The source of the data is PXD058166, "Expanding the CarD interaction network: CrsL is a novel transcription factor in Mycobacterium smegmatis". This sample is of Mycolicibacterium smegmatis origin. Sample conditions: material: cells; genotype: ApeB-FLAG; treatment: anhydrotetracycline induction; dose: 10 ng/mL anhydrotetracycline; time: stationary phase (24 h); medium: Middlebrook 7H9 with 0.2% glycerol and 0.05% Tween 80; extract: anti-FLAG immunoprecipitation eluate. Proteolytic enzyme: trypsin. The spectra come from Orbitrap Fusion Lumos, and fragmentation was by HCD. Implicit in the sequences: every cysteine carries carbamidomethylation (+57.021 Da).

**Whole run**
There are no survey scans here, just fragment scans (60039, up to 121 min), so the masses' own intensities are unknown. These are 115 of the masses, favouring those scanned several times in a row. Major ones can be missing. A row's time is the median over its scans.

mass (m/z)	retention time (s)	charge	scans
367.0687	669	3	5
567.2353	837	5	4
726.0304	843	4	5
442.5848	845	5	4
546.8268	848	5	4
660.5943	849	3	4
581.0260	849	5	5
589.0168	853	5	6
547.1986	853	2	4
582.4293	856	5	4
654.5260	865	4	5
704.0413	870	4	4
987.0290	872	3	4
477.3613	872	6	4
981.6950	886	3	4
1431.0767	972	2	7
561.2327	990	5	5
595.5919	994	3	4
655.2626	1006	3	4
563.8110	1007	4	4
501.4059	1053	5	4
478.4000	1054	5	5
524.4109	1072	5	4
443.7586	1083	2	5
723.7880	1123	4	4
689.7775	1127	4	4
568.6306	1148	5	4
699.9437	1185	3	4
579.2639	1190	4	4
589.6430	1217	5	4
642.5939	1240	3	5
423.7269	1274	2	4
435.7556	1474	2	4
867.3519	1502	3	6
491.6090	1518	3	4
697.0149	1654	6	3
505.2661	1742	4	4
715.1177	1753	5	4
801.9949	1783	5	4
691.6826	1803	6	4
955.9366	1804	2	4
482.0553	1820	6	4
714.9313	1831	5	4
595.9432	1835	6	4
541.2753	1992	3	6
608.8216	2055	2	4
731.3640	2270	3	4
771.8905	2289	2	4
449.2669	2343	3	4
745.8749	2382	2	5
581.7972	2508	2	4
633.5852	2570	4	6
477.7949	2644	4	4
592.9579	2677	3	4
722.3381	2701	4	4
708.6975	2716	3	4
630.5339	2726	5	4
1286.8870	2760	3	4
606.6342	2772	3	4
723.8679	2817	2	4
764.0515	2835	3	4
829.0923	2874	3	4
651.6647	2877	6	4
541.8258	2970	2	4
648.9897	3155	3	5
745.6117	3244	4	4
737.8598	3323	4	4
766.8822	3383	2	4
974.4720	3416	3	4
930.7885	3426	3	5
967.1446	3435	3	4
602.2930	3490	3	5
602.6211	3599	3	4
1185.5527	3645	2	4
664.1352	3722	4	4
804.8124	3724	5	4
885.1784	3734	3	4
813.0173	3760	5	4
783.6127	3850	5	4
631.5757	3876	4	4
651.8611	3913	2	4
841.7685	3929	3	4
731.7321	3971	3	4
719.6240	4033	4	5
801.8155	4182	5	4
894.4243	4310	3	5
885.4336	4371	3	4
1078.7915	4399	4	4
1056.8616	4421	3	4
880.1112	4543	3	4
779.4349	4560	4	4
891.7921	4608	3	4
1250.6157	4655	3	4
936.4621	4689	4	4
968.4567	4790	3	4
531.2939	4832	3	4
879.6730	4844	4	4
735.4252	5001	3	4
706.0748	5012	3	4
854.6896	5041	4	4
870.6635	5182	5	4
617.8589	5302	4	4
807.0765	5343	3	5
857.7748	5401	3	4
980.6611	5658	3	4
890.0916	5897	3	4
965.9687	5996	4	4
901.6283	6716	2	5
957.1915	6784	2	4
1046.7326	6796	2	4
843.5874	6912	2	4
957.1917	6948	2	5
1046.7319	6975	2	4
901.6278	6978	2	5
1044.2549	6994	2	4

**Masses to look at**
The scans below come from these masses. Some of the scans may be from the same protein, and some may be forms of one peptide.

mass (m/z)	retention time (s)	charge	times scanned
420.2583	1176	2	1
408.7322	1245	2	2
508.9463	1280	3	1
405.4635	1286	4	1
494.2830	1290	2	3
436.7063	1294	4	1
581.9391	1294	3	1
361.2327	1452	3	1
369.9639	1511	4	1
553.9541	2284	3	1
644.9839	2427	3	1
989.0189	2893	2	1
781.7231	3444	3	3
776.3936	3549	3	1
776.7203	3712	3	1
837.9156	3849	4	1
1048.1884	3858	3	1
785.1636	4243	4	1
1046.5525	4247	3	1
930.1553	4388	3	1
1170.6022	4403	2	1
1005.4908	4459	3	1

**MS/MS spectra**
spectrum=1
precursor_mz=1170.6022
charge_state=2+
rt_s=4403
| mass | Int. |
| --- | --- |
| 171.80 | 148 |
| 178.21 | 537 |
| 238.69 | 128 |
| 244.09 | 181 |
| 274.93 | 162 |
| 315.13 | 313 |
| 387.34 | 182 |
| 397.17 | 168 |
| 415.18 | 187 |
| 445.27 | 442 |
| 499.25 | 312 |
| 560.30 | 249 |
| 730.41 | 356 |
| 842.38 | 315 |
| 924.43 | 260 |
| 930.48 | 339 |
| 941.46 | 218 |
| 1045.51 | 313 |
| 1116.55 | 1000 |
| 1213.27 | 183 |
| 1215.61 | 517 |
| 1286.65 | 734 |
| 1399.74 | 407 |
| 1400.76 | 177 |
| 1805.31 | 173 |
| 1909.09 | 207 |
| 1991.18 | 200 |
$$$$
Matches:
- ALNEAVDEVIAVADAEGIDAGAVK: probable, 90%
From: FAD dependent oxidoreductase (MSMEI_6299, I7FN36)
Peak annotations: int. NE 244.09, int. NEA 315.13, int. EAVD 415.18, y(5) 445.27, b(5) 499.25, y(6) 560.30, y(8) 730.41, b(8) 842.38, b(9)-NH3 924.43, y(10) 930.48, b(9) 941.46, y(11) 1045.51, y(12) 1116.55, y(13) 1215.61, y(14) 1286.65, y(15) 1399.74

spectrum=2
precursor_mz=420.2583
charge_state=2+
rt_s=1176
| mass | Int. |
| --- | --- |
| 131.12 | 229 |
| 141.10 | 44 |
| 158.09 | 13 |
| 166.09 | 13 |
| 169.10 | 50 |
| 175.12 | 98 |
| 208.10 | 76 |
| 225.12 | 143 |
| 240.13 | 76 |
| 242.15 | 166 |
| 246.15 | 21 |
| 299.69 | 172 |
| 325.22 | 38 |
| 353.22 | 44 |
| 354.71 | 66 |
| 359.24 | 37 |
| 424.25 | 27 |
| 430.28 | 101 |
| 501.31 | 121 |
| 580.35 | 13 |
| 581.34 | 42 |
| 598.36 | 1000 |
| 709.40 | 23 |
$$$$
Matches:
- IQPAALAR: confident, 99%
From: FAD dependent oxidoreductase (MSMEI_6299, I7FN36)
Peak annotations: int. PA-CO 141.10, y(1)-NH3 158.09, int. PA 169.10, y(1) 175.12, b(2)-NH3 225.12, int. PAA 240.13, b(2) 242.15, y(2) 246.15, y(6) 2+ 299.69, int. PAAL 353.22, y(3) 359.24, int. PAALA 424.25, y(4) 430.28, y(5) 501.31, y(6)-NH3 581.34, y(6) 598.36, y(7)-NH3 709.40

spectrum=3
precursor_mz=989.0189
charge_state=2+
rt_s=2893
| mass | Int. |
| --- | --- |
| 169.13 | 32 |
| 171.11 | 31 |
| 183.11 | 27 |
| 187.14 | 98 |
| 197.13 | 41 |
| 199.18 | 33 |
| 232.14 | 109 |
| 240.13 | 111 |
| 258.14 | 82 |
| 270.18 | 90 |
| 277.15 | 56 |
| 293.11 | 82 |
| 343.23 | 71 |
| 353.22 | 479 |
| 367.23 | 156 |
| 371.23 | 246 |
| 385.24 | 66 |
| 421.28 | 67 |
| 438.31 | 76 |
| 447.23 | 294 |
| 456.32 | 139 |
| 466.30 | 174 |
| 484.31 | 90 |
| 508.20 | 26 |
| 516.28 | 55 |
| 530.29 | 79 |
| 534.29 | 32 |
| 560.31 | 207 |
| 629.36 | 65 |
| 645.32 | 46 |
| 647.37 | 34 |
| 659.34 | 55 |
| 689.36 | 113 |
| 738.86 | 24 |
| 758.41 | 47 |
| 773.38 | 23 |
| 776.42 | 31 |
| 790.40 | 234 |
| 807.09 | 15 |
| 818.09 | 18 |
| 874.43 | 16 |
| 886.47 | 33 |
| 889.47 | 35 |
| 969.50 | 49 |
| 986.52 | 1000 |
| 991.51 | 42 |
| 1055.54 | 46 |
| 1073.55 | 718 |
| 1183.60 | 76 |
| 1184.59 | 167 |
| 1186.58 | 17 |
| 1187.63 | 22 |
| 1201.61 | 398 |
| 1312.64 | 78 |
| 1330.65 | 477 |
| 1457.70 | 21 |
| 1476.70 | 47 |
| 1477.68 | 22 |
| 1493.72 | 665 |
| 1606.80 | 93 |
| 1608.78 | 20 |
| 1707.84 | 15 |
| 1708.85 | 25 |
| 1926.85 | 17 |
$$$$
Matches:
- LGVTIYEQSPVTEISQGR: confident, 99%
From: FAD dependent oxidoreductase (MSMEI_6299, I7FN36)
Peak annotations: int. PV-CO 169.13, b(2) 171.11, int. PV 197.13, y(2) 232.14, int. GVT-H2O 240.13, int. GVT 258.14, b(3) 270.18, int. IY 277.15, int. YE 293.11, a(4) 343.23, b(4)-H2O 353.22, b(4) 371.23, y(4) 447.23, a(5) 456.32, b(5)-H2O 466.30, b(5) 484.31, int. YEQS 508.20, y(5) 560.31, b(6)-H2O 629.36, b(6) 647.37, y(6) 689.36, y(13)-NH3 2+ 738.86, b(7)-H2O 758.41, b(7) 776.42, y(7) 790.40, b(8)-H2O 886.47, y(8) 889.47, y(9)-NH3 969.50, y(9) 986.52, b(9) 991.51, y(10)-H2O 1055.54, y(10) 1073.55, y(11)-H2O 1183.60, y(11)-NH3 1184.59, b(11) 1187.63, y(11) 1201.61, y(12)-H2O 1312.64, y(12) 1330.65, y(13) 1493.72, y(14) 1606.80, y(15) 1707.84, y(15) iso1 1708.85

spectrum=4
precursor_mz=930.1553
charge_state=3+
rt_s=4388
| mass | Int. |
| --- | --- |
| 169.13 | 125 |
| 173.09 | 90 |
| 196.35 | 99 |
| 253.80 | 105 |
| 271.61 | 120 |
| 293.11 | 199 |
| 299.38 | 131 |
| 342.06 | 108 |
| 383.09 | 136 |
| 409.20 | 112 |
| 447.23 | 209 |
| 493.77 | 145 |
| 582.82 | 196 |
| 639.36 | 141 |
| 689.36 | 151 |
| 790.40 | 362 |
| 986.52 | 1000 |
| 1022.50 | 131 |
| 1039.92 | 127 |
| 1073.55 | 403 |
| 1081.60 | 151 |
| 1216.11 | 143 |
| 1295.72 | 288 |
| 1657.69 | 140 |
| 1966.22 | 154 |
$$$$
Against scan 3, the neutral mass is about 811.42 Da heavier. Recurring here: scan 3's y(4), y(6), y(7), y(9) and y(10). Moved by the same mass: that scan's b(3) to 1081.60 (b(11) here), b(5) to 1295.72 (b(13) here).
Matches:
- GLADAVERLGVTIYEQSPVTEISQGR: probable, 90%
From: FAD dependent oxidoreductase (MSMEI_6299, I7FN36)
Peak annotations: int. YE 293.11, y(4) 447.23, y(9) 2+ 493.77, b(12)-H2O 2+ 582.82, b(13)-H2O 2+ 639.36, y(6) 689.36, y(7) 790.40, y(9) 986.52, y(10) 1073.55, b(11) 1081.60, b(13) 1295.72

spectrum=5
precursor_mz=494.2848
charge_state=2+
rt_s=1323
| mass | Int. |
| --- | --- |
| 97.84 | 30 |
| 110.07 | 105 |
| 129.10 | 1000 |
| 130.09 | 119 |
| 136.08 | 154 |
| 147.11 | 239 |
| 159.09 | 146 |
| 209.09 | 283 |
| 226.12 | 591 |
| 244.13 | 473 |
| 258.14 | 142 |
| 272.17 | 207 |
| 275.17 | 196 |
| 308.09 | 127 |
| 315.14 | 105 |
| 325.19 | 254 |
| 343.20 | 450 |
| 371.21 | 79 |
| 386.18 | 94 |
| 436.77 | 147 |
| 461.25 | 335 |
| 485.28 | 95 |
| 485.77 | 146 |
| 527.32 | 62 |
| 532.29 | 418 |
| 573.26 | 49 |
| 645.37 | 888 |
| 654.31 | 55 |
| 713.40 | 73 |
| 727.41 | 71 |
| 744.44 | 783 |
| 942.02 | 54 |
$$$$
Matches:
- DKVLAWQK: confident, 99%
From: FAD dependent oxidoreductase (MSMEI_6299, I7FN36)
Peak annotations: y(1)-H2O 129.10, y(1)-NH3 130.09, y(1) 147.11, immonium W 159.09, b(2)-H2O 226.12, b(2) 244.13, y(2)-NH3 258.14, y(2) 275.17, int. WQ 315.14, b(3)-H2O 325.19, b(3) 343.20, int. LAW 371.21, int. AWQ 386.18, y(7) 2+ 436.77, y(3) 461.25, p-H2O 2+ 485.28, p-NH3 2+ 485.77, b(5) 527.32, y(4) 532.29, y(5) 645.37, b(6) 713.40, y(6)-NH3 727.41, y(6) 744.44

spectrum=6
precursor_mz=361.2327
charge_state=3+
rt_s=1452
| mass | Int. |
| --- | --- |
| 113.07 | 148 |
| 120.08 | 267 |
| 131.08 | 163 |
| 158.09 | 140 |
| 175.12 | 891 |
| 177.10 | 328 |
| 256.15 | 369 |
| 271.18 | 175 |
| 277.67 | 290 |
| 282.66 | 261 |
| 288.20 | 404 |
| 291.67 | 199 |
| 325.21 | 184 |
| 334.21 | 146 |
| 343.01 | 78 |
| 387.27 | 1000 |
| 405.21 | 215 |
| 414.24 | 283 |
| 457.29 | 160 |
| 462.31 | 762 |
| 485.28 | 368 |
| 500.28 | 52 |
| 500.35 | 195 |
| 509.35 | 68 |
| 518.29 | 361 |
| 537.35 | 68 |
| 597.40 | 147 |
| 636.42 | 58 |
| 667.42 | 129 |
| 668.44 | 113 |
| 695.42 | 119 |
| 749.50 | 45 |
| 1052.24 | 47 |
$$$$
Matches:
- GTVRAPIVLR: confident, 99%
From: FAD dependent oxidoreductase (MSMEI_6299, I7FN36)
Peak annotations: a(2) 131.08, y(1)-NH3 158.09, y(1) 175.12, y(2)-NH3 271.18, b(6)-H2O 2+ 282.66, y(2) 288.20, b(6) 2+ 291.67, y(3) 387.27, b(4) 414.24, a(5) 457.29, y(8) 2+ 462.31, b(5) 485.28, y(4) 500.35, y(5) 597.40, a(7) 667.42, y(6) 668.44, b(7) 695.42

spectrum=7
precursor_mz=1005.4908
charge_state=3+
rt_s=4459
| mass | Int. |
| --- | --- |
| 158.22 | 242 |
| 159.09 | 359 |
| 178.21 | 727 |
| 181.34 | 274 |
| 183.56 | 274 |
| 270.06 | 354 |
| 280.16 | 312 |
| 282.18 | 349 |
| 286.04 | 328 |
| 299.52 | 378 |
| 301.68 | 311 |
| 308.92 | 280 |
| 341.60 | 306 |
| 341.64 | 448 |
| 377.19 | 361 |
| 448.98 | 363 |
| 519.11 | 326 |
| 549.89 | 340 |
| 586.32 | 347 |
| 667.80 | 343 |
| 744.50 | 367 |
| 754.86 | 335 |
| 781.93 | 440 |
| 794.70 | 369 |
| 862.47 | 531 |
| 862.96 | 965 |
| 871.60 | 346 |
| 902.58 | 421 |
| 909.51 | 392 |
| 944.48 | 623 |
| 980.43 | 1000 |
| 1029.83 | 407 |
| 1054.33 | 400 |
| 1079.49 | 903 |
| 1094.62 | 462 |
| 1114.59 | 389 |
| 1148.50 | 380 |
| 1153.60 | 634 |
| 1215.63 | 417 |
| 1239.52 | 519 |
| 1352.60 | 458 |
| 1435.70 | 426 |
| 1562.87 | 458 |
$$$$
Matches:
- APLPGDQDADVCIVGAGYTGLWTAYYLK: probable, 90%
From: FAD dependent oxidoreductase (MSMEI_6299, I7FN36)
Peak annotations: immonium W 159.09, b(3) 282.18, y(4) 586.32, y(7) 944.48, b(10) 980.43, b(11) 1079.49, y(9) 1114.59, y(10) 1215.63, b(12) 1239.52, b(13) 1352.60, y(12) 1435.70

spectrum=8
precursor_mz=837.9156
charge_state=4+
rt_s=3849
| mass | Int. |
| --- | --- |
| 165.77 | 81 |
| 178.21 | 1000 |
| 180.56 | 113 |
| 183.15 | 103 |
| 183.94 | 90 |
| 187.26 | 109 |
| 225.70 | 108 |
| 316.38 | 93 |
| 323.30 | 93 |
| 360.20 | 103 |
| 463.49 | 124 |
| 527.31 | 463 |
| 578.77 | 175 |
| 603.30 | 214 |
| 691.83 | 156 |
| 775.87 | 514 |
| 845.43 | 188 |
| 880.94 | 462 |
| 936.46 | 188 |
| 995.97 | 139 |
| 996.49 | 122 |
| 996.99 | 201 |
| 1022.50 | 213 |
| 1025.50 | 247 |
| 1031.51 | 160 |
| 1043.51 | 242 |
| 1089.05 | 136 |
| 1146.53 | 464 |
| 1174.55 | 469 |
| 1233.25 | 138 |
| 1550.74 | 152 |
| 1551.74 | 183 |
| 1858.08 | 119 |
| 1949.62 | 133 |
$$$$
Matches:
- RAWLPMNSSMIATEPIPAHVWDEIGWQGR: probable, 90%
From: FAD dependent oxidoreductase (MSMEI_6299, I7FN36)
Peak annotations: y(3) 360.20, b(4) 527.31, b(10)-H2O 2+ 578.77, y(5) 603.30, y(11) 2+ 691.83, y(13) 2+ 775.87, y(7) 845.43, y(15) 2+ 880.94, y(16)-H2O 2+ 936.46, y(18)-H2O 2+ 1022.50, b(9)-H2O 1025.50, y(18) 2+ 1031.51, b(9) 1043.51, y(9) 1146.53, b(10) 1174.55, y(13) 1550.74, y(13) iso1 1551.74

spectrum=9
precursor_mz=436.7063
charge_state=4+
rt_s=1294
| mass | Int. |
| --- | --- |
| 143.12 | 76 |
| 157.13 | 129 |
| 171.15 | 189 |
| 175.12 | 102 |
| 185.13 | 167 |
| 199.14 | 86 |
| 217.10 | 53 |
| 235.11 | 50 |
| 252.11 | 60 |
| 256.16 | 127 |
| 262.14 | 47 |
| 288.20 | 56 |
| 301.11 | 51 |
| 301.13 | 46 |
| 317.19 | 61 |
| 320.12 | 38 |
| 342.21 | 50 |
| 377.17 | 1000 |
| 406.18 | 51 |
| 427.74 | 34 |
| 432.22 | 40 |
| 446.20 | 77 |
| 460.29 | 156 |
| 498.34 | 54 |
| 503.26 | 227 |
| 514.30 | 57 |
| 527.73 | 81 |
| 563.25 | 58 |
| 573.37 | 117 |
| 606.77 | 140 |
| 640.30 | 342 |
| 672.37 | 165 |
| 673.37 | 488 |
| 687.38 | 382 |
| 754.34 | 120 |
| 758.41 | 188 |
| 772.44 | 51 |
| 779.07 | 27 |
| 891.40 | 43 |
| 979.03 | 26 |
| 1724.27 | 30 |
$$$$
Matches:
- FDGLVSAYHNPHCAR: confident, 99%
From: FAD dependent oxidoreductase (MSMEI_6299, I7FN36)
Peak annotations: y(1) 175.12, a(2) 235.11, b(3) 320.12, y(3) 406.18, y(7) 2+ 446.20, y(8) 2+ 527.73, y(9) 2+ 563.25, y(10) 2+ 606.77, y(5) 640.30, y(6) 754.34, y(7) 891.40

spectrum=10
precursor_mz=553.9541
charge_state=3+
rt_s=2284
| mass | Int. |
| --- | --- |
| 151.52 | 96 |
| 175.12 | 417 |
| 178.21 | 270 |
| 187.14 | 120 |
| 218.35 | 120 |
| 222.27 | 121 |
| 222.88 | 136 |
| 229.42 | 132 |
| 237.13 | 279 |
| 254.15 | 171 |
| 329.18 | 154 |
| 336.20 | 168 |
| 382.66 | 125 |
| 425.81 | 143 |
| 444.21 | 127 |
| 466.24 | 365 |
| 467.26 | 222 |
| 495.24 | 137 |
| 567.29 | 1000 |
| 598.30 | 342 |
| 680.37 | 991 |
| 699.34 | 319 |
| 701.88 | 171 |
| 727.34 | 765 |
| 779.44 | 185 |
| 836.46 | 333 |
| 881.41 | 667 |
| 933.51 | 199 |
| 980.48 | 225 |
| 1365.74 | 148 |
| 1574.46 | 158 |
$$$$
Matches:
- HVVFDEPGVLTYQR: confident, 99%
From: DoxX family protein (MSMEI_5659, I7GFR8)
Peak annotations: y(1) 175.12, b(2) 237.13, int. PGV 254.15, b(3) 336.20, y(3) 466.24, y(8) 2+ 467.26, y(4) 567.29, b(5) 598.30, y(5) 680.37, a(6) 699.34, b(6) 727.34, y(6) 779.44, y(7) 836.46, b(8) 881.41, y(8) 933.51, b(9) 980.48

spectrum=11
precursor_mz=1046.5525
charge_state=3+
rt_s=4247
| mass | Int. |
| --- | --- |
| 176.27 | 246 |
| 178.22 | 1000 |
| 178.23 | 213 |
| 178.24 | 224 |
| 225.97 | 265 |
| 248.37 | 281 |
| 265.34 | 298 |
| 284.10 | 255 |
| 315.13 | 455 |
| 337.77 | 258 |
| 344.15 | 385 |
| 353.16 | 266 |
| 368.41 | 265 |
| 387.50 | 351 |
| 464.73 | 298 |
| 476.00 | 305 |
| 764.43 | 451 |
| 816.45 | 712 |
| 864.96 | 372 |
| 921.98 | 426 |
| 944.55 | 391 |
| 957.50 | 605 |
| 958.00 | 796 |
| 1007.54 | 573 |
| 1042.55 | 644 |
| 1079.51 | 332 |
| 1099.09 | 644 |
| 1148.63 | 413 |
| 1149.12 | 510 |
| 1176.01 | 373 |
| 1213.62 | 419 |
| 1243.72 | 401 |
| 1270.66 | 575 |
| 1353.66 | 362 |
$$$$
Matches:
- ALNEAVDEVIAVADAEGIDAGAVKGGTLEIAR: probable, 90%
From: FAD dependent oxidoreductase (MSMEI_6299, I7FN36)
Peak annotations: int. NEA 315.13, int. VDE 344.15, y(16) 2+ 764.43, y(8) 816.45, y(19) 2+ 921.98, y(9) 944.55, y(20) 2+ 957.50, y(20) 2+ iso1 958.00, y(22) 2+ 1042.55, y(23) 2+ 1099.09, y(24) 2+ 1148.63, y(26) 2+ 1270.66

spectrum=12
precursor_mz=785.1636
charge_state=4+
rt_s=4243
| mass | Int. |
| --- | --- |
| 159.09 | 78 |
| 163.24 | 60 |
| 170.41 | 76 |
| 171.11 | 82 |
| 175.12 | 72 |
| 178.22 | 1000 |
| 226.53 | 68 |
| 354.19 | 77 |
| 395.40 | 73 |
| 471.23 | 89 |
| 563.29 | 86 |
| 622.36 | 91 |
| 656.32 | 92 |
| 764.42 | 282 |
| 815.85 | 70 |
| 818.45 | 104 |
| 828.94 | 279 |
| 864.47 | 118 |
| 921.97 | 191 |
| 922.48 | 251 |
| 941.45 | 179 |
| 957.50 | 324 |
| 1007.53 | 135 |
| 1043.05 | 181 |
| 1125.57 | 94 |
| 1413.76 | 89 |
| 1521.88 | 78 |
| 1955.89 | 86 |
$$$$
Same neutral mass as scan 11, in a different charge state and at about the same time. Recurring here: scan 11's y(16) 2+, y(19) 2+ and y(20) 2+.
Matches:
- ALNEAVDEVIAVADAEGIDAGAVKGGTLEIAR: probable, 90%
From: FAD dependent oxidoreductase (MSMEI_6299, I7FN36)
Peak annotations: y(1) 175.12, y(16) 2+ 764.42, y(17) 2+ 828.94, y(18) 2+ 864.47, y(19) 2+ 921.97, y(19) 2+ iso1 922.48, b(9) 941.45, y(20) 2+ 957.50, b(11) 1125.57

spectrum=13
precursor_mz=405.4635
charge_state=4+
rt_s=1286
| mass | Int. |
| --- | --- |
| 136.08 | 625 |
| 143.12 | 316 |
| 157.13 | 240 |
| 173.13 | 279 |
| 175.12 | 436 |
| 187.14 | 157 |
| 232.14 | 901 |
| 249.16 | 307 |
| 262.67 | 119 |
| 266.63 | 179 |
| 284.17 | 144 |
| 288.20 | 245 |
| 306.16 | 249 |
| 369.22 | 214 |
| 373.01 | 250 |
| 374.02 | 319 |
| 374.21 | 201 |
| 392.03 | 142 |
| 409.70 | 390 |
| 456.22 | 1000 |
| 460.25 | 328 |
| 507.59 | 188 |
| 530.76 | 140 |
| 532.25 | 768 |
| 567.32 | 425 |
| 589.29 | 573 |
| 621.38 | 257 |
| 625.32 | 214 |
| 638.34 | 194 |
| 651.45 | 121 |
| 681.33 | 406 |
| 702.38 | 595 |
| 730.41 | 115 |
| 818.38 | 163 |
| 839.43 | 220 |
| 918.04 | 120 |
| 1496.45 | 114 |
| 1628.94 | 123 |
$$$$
Matches:
- VSRPDPQHLELDGR: probable, 90%
From: DoxX family protein (MSMEI_5659, I7GFR8)
Peak annotations: y(1) 175.12, y(2) 232.14, int. SRPD 456.22, y(4) 460.25, y(5) 589.29, y(6) 702.38, y(7) 839.43

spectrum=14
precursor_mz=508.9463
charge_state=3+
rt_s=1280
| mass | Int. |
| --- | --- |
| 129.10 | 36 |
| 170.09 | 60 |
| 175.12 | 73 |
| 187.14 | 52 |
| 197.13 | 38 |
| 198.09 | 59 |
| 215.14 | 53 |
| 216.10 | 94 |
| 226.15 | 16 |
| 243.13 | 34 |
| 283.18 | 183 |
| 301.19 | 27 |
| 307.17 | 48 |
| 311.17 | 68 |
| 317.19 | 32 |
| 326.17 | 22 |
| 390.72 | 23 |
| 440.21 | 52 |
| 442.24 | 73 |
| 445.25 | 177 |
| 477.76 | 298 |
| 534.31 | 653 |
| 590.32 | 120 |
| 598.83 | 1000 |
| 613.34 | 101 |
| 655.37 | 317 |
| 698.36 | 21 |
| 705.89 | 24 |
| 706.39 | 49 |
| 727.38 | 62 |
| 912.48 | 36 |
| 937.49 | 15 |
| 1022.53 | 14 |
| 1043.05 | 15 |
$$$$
Matches:
- GGTLEIARNPAQAAR: confident, 99%
From: FAD dependent oxidoreductase (MSMEI_6299, I7FN36)
Peak annotations: y(1) 175.12, int. TL-CO 187.14, int. TL-H2O 197.13, b(3)-H2O 198.09, int. TL 215.14, b(3) 216.10, int. LE 243.13, y(6) 2+ 307.17, b(4)-H2O 311.17, y(3) 317.19, b(8)-H2O 2+ 390.72, b(5)-H2O 440.21, y(8) 2+ 442.24, y(4) 445.25, y(9) 2+ 477.76, y(10) 2+ 534.31, y(11)-NH3 2+ 590.32, y(11) 2+ 598.83, y(6) 613.34, y(12) 2+ 655.37, y(13) 2+ 705.89, y(7) 727.38, b(9) 912.48, y(9)-NH3 937.49

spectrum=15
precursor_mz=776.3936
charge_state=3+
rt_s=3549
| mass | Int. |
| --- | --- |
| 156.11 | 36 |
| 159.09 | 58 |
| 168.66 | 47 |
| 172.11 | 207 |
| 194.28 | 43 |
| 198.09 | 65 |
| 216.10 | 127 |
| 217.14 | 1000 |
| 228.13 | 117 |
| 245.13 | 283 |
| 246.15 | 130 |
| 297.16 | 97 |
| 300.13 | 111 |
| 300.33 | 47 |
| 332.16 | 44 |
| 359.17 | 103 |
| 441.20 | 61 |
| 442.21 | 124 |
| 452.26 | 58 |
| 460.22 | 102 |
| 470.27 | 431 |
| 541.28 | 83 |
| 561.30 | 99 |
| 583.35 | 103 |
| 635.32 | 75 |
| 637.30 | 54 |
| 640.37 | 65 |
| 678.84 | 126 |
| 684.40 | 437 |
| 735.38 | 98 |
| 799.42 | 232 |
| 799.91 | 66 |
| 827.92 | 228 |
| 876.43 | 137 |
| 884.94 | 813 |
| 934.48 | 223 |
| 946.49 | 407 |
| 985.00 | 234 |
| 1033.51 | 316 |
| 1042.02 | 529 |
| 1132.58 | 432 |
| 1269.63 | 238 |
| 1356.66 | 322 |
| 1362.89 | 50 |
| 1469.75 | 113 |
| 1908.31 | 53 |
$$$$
Matches:
- MLNTVNGQISHWFDTLPTPR: confident, 99%
From: FAD dependent oxidoreductase (MSMEI_6299, I7FN36)
Peak annotations: immonium W 159.09, int. NT-H2O 198.09, int. NT 216.10, a(2) 217.14, int. LN 228.13, b(2) 245.13, int. NGQ 300.13, b(3) 359.17, b(4)-H2O 442.21, y(4)-H2O 452.26, b(4) 460.22, y(4) 470.27, b(5)-H2O 541.28, y(5) 583.35, y(10) 2+ 635.32, y(11) 2+ 678.84, y(6) 684.40, y(12) 2+ 735.38, y(7) 799.42, y(14) 2+ 827.92, y(15)-NH3 2+ 876.43, y(15) 2+ 884.94, y(16) 2+ 934.48, y(8) 946.49, y(17) 2+ 985.00, y(18)-NH3 2+ 1033.51, y(18) 2+ 1042.02, y(9) 1132.58, y(10) 1269.63, y(11) 1356.66, y(12) 1469.75

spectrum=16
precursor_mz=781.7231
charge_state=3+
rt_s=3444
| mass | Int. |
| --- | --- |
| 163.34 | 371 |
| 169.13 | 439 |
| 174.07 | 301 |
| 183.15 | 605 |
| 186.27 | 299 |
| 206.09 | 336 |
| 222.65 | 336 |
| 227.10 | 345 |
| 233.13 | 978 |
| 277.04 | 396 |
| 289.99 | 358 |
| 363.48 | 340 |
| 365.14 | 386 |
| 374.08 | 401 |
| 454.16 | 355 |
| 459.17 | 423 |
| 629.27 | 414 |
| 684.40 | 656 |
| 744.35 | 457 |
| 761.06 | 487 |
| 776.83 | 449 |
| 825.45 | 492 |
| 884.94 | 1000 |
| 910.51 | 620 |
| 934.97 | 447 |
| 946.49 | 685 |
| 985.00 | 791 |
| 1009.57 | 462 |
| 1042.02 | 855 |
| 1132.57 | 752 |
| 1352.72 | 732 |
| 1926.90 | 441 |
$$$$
Relative to scan 15, this peptide measures about 15.99 Da heavier. Shared peaks include that scan's y(6), y(8), y(9), y(15) 2+, y(17) 2+ and y(18) 2+.
Matches:
- M[Oxidation]LNTVNGQISHWFDTLPTPR: probable, 90%
From: FAD dependent oxidoreductase (MSMEI_6299, I7FN36)
Peak annotations: a(2) 233.13, y(6) 684.40, y(15) 2+ 884.94, y(8) 946.49, y(17) 2+ 985.00, y(18) 2+ 1042.02, y(9) 1132.57

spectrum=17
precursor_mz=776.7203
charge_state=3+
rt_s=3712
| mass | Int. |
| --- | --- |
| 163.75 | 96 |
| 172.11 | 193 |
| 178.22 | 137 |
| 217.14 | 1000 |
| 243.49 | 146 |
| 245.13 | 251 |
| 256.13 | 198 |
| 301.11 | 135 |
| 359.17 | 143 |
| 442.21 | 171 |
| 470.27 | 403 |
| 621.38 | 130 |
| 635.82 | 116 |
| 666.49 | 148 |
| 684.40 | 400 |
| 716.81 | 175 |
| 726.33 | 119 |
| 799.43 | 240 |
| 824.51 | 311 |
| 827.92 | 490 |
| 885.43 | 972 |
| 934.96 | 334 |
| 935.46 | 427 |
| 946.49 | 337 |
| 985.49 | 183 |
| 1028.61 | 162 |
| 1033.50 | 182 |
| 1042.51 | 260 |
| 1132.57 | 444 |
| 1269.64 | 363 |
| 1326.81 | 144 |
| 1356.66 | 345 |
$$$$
Compared with scan 15, this peptide measures about 0.98 Da heavier. The peaks in common include that scan's y(4), y(6), y(7), y(8), y(9), y(10), y(11) and y(14) 2+. Moved by the same mass, divided by the ion's charge: scan 15's y(15) 2+ to 885.43, y(16) 2+ to 934.96, y(17) 2+ to 985.49, y(18) 2+ to 1042.51.
Matches:
- MLNTVN[Deamidated]GQISHWFDTLPTPR: confident, 99%
From: FAD dependent oxidoreductase (MSMEI_6299, I7FN36)
Peak annotations: a(2) 217.14, b(2) 245.13, int. N[Deamidated]GQ 301.11, b(3) 359.17, b(4)-H2O 442.21, y(4) 470.27, y(6) 684.40, y(7) 799.43, y(14) 2+ 827.92, y(15) 2+ 885.43, y(16) 2+ 934.96, y(16) 2+ iso1 935.46, y(8) 946.49, y(17) 2+ 985.49, y(18)-H2O 2+ 1033.50, y(18) 2+ 1042.51, y(9) 1132.57, y(10) 1269.64, y(11) 1356.66

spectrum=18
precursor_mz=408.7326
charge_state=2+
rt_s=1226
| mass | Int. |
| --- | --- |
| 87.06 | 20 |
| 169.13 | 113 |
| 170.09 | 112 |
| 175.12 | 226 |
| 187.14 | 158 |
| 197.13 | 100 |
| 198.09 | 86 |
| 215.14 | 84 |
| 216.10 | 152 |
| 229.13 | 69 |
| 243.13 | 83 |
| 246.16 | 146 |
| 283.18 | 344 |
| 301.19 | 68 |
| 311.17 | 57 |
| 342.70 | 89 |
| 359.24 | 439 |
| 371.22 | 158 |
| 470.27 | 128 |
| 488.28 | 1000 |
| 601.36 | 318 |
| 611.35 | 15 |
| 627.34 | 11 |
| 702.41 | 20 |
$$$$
Against scan 14, the neutral mass is about 708.37 Da lighter. The peaks in common include scan 14's b(3) and y(1). Moved by the same mass, divided by the ion's charge: scan 14's y(12) 2+ to 301.19 (y(5) 2+ here).
Matches:
- GGTLEIAR: confident, 99%
From: FAD dependent oxidoreductase (MSMEI_6299, I7FN36)
Peak annotations: a(2) 87.06, y(1) 175.12, int. TL-CO 187.14, int. TL-H2O 197.13, b(3)-H2O 198.09, int. TL 215.14, b(3) 216.10, y(2)-NH3 229.13, int. LE 243.13, y(2) 246.16, y(5) 2+ 301.19, b(4)-H2O 311.17, y(6)-H2O 2+ 342.70, y(3) 359.24, y(7)-H2O 2+ 371.22, y(4)-H2O 470.27, y(4) 488.28, y(5) 601.36, y(6) 702.41

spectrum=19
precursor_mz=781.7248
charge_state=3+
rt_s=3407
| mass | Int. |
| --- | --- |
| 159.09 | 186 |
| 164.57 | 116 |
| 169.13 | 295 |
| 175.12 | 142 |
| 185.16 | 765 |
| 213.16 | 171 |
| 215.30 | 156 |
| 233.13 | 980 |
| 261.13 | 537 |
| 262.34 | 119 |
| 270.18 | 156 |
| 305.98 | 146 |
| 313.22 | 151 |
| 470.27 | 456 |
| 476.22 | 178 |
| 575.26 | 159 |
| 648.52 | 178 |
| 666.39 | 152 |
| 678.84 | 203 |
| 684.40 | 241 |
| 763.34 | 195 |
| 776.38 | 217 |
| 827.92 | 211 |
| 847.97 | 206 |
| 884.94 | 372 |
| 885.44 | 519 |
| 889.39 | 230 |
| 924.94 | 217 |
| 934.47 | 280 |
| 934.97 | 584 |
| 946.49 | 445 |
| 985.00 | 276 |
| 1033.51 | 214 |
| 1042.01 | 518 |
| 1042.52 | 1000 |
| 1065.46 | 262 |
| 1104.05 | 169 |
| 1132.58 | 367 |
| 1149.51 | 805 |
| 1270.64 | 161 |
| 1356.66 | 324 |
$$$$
The same precursor as scan 16. The peaks in common include scan 16's y(6), y(8), y(9), y(15) 2+, y(17) 2+ and y(18) 2+.
Matches:
- M[Oxidation]LNTVNGQISHWFDTLPTPR: confident, 99%
From: FAD dependent oxidoreductase (MSMEI_6299, I7FN36)
Peak annotations: immonium W 159.09, y(1) 175.12, a(2) 233.13, b(2) 261.13, y(4) 470.27, b(4) 476.22, y(6)-H2O 666.39, y(11) 2+ 678.84, y(6) 684.40, y(14) 2+ 827.92, y(15) 2+ 884.94, y(15) 2+ iso1 885.44, y(16) 2+ 934.47, y(16) 2+ iso1 934.97, y(8) 946.49, y(17) 2+ 985.00, y(18)-NH3 2+ 1033.51, y(18) 2+ 1042.01, y(18) 2+ iso1 1042.52, y(9) 1132.58, y(11) 1356.66

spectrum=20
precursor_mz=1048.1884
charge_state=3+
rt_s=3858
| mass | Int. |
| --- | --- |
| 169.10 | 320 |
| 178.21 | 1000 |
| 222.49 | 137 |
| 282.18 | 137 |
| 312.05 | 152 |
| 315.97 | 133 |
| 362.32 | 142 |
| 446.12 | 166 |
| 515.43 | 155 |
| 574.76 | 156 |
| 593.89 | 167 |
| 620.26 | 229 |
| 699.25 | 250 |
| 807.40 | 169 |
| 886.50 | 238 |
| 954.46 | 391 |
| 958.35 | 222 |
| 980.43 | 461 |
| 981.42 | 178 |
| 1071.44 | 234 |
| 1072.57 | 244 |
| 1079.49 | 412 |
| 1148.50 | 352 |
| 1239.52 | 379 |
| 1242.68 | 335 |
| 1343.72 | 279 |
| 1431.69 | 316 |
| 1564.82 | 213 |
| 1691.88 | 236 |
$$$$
Relative to scan 7, this peptide measures about 128.09 Da heavier. The peaks in common include that scan's b(3), b(10), b(11) and b(12). Shifted by that mass: that scan's y(7) to 1072.57 (y(8) here), y(9) to 1242.68 (y(10) here), y(10) to 1343.72 (y(11) here).
Matches:
- APLPGDQDADVCIVGAGYTGLWTAYYLKK: probable, 90%
From: FAD dependent oxidoreductase (MSMEI_6299, I7FN36)
Peak annotations: b(2) 169.10, b(3) 282.18, y(7) 886.50, y(26) 3+ 954.46, b(10) 980.43, y(8) 1072.57, b(11) 1079.49, b(12) 1239.52, y(10) 1242.68, y(11) 1343.72, y(15) 1691.88

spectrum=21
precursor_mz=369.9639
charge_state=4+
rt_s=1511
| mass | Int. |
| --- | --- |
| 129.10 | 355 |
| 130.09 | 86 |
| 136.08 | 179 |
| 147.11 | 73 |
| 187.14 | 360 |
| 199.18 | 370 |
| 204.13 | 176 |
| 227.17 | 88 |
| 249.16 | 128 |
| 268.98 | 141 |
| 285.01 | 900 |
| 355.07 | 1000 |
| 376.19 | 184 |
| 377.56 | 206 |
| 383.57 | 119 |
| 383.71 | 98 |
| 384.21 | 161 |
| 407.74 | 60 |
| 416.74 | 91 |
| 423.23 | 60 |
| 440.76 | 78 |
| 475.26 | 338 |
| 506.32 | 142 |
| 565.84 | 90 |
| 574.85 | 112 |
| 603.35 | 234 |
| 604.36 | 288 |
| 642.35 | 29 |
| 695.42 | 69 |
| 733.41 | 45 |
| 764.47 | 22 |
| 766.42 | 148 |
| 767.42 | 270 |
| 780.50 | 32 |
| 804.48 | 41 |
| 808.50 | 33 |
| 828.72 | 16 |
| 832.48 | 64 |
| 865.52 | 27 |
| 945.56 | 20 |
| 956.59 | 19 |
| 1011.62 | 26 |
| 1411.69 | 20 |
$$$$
Compared with scan 5, the neutral mass is about 489.27 Da heavier. Shared peaks include that scan's y(1). Moved by the same mass: that scan's b(2) to 733.41 (b(6) here), b(3) to 832.48 (b(7) here).
Matches:
- LYGRDKVLAWQK: possible, 60%
From: FAD dependent oxidoreductase (MSMEI_6299, I7FN36), if the peptide is right
Peak annotations: y(1)-H2O 129.10, y(1)-NH3 130.09, immonium Y 136.08, y(1) 147.11, a(2) 249.16, b(7)-H2O 2+ 407.74, b(7) 2+ 416.74, b(6) 733.41, a(7) 804.48, b(7) 832.48, b(8) 945.56

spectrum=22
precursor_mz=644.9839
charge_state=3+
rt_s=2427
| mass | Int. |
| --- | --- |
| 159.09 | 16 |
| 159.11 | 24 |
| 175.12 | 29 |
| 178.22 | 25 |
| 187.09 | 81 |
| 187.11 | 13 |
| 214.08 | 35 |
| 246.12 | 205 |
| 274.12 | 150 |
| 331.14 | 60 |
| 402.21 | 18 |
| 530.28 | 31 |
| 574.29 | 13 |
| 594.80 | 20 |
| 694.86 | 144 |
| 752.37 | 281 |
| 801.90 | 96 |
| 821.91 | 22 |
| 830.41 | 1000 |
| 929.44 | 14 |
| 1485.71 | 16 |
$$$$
Matches:
- SWGVDVTELSREQAAER: confident, 99%
From: FAD dependent oxidoreductase (MSMEI_6299, I7FN36)
Peak annotations: immonium W 159.09, y(1) 175.12, a(2) 246.12, b(2) 274.12, b(3) 331.14, y(9) 2+ 530.28, y(5) 574.29, y(10) 2+ 594.80, y(12) 2+ 694.86, y(13) 2+ 752.37, y(14) 2+ 801.90, y(15)-NH3 2+ 821.91, y(15) 2+ 830.41, y(8)-NH3 929.44, y(13)-H2O 1485.71

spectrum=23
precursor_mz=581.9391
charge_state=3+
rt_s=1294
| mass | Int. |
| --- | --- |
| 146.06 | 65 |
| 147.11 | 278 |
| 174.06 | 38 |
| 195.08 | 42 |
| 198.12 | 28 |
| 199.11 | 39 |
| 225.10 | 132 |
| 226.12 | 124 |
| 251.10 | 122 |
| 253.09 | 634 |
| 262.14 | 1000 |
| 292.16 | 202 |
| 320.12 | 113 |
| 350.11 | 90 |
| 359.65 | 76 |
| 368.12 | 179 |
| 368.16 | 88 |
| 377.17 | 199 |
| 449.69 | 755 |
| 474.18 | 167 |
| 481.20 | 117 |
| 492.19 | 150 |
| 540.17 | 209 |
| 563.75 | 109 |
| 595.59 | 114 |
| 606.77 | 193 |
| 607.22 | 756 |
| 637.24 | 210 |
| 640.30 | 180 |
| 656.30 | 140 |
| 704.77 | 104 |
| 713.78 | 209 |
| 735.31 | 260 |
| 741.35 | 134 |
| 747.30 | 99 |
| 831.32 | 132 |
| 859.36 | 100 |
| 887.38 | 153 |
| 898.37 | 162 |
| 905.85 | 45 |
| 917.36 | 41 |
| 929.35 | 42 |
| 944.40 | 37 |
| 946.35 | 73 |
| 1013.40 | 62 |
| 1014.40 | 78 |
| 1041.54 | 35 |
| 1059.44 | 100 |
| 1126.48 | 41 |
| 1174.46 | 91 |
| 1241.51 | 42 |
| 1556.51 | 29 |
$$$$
The same neutral mass as scan 9, at another charge and at about the same time. Shared peaks include that scan's b(3), y(5) and y(10) 2+.
Matches:
- FDGLVSAYHNPHCAR: probable, 90%
From: FAD dependent oxidoreductase (MSMEI_6299, I7FN36)
Peak annotations: b(3) 320.12, y(10) 2+ 606.77, y(5) 640.30, y(11) 2+ 656.30, y(13) 2+ 741.35

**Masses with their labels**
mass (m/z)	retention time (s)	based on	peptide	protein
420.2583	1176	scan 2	IQPAALAR	FAD dependent oxidoreductase (I7FN36)
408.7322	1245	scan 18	GGTLEIAR	FAD dependent oxidoreductase (I7FN36)
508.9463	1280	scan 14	GGTLEIARNPAQAAR	FAD dependent oxidoreductase (I7FN36)
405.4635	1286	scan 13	VSRPDPQHLELDGR	DoxX family protein (I7GFR8)
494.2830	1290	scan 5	DKVLAWQK	FAD dependent oxidoreductase (I7FN36)
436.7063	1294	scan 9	FDGLVSAYHNPHCAR	FAD dependent oxidoreductase (I7FN36)
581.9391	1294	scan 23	FDGLVSAYHNPHCAR	FAD dependent oxidoreductase (I7FN36)
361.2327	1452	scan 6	GTVRAPIVLR	FAD dependent oxidoreductase (I7FN36)
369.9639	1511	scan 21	LYGRDKVLAWQK (uncertain)	FAD dependent oxidoreductase (I7FN36), if the peptide is right
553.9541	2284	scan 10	HVVFDEPGVLTYQR	DoxX family protein (I7GFR8)
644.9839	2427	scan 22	SWGVDVTELSREQAAER	FAD dependent oxidoreductase (I7FN36)
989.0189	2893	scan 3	LGVTIYEQSPVTEISQGR	FAD dependent oxidoreductase (I7FN36)
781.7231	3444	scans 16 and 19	M[Oxidation]LNTVNGQISHWFDTLPTPR	FAD dependent oxidoreductase (I7FN36)
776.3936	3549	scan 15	MLNTVNGQISHWFDTLPTPR	FAD dependent oxidoreductase (I7FN36)
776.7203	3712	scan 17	MLNTVN[Deamidated]GQISHWFDTLPTPR	FAD dependent oxidoreductase (I7FN36)
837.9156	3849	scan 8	RAWLPMNSSMIATEPIPAHVWDEIGWQGR	FAD dependent oxidoreductase (I7FN36)
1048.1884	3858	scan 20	APLPGDQDADVCIVGAGYTGLWTAYYLKK	FAD dependent oxidoreductase (I7FN36)
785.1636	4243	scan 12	ALNEAVDEVIAVADAEGIDAGAVKGGTLEIAR	FAD dependent oxidoreductase (I7FN36)
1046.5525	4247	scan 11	ALNEAVDEVIAVADAEGIDAGAVKGGTLEIAR	FAD dependent oxidoreductase (I7FN36)
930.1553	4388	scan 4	GLADAVERLGVTIYEQSPVTEISQGR	FAD dependent oxidoreductase (I7FN36)
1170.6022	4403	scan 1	ALNEAVDEVIAVADAEGIDAGAVK	FAD dependent oxidoreductase (I7FN36)
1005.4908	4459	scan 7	APLPGDQDADVCIVGAGYTGLWTAYYLK	FAD dependent oxidoreductase (I7FN36)

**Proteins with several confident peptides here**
- Scans 1, 2, 3, 4, 5, 6, 7, 8, 9, 11, 12, 14, 15, 16, 17, 18, 19, 20, 22 and 23: 15 peptides of FAD dependent oxidoreductase (MSMEI_6299, I7FN36). These scans cover residues 1-49, 94-140, 150-166, 169-217, 223-232 and 246-274 of its 457 residues. Scan 21 may belong here too.
- Scans 10 and 13: 2 peptides of DoxX family protein (MSMEI_5659, I7GFR8). These scans cover residues 419-432 and 464-477 of its 512 residues.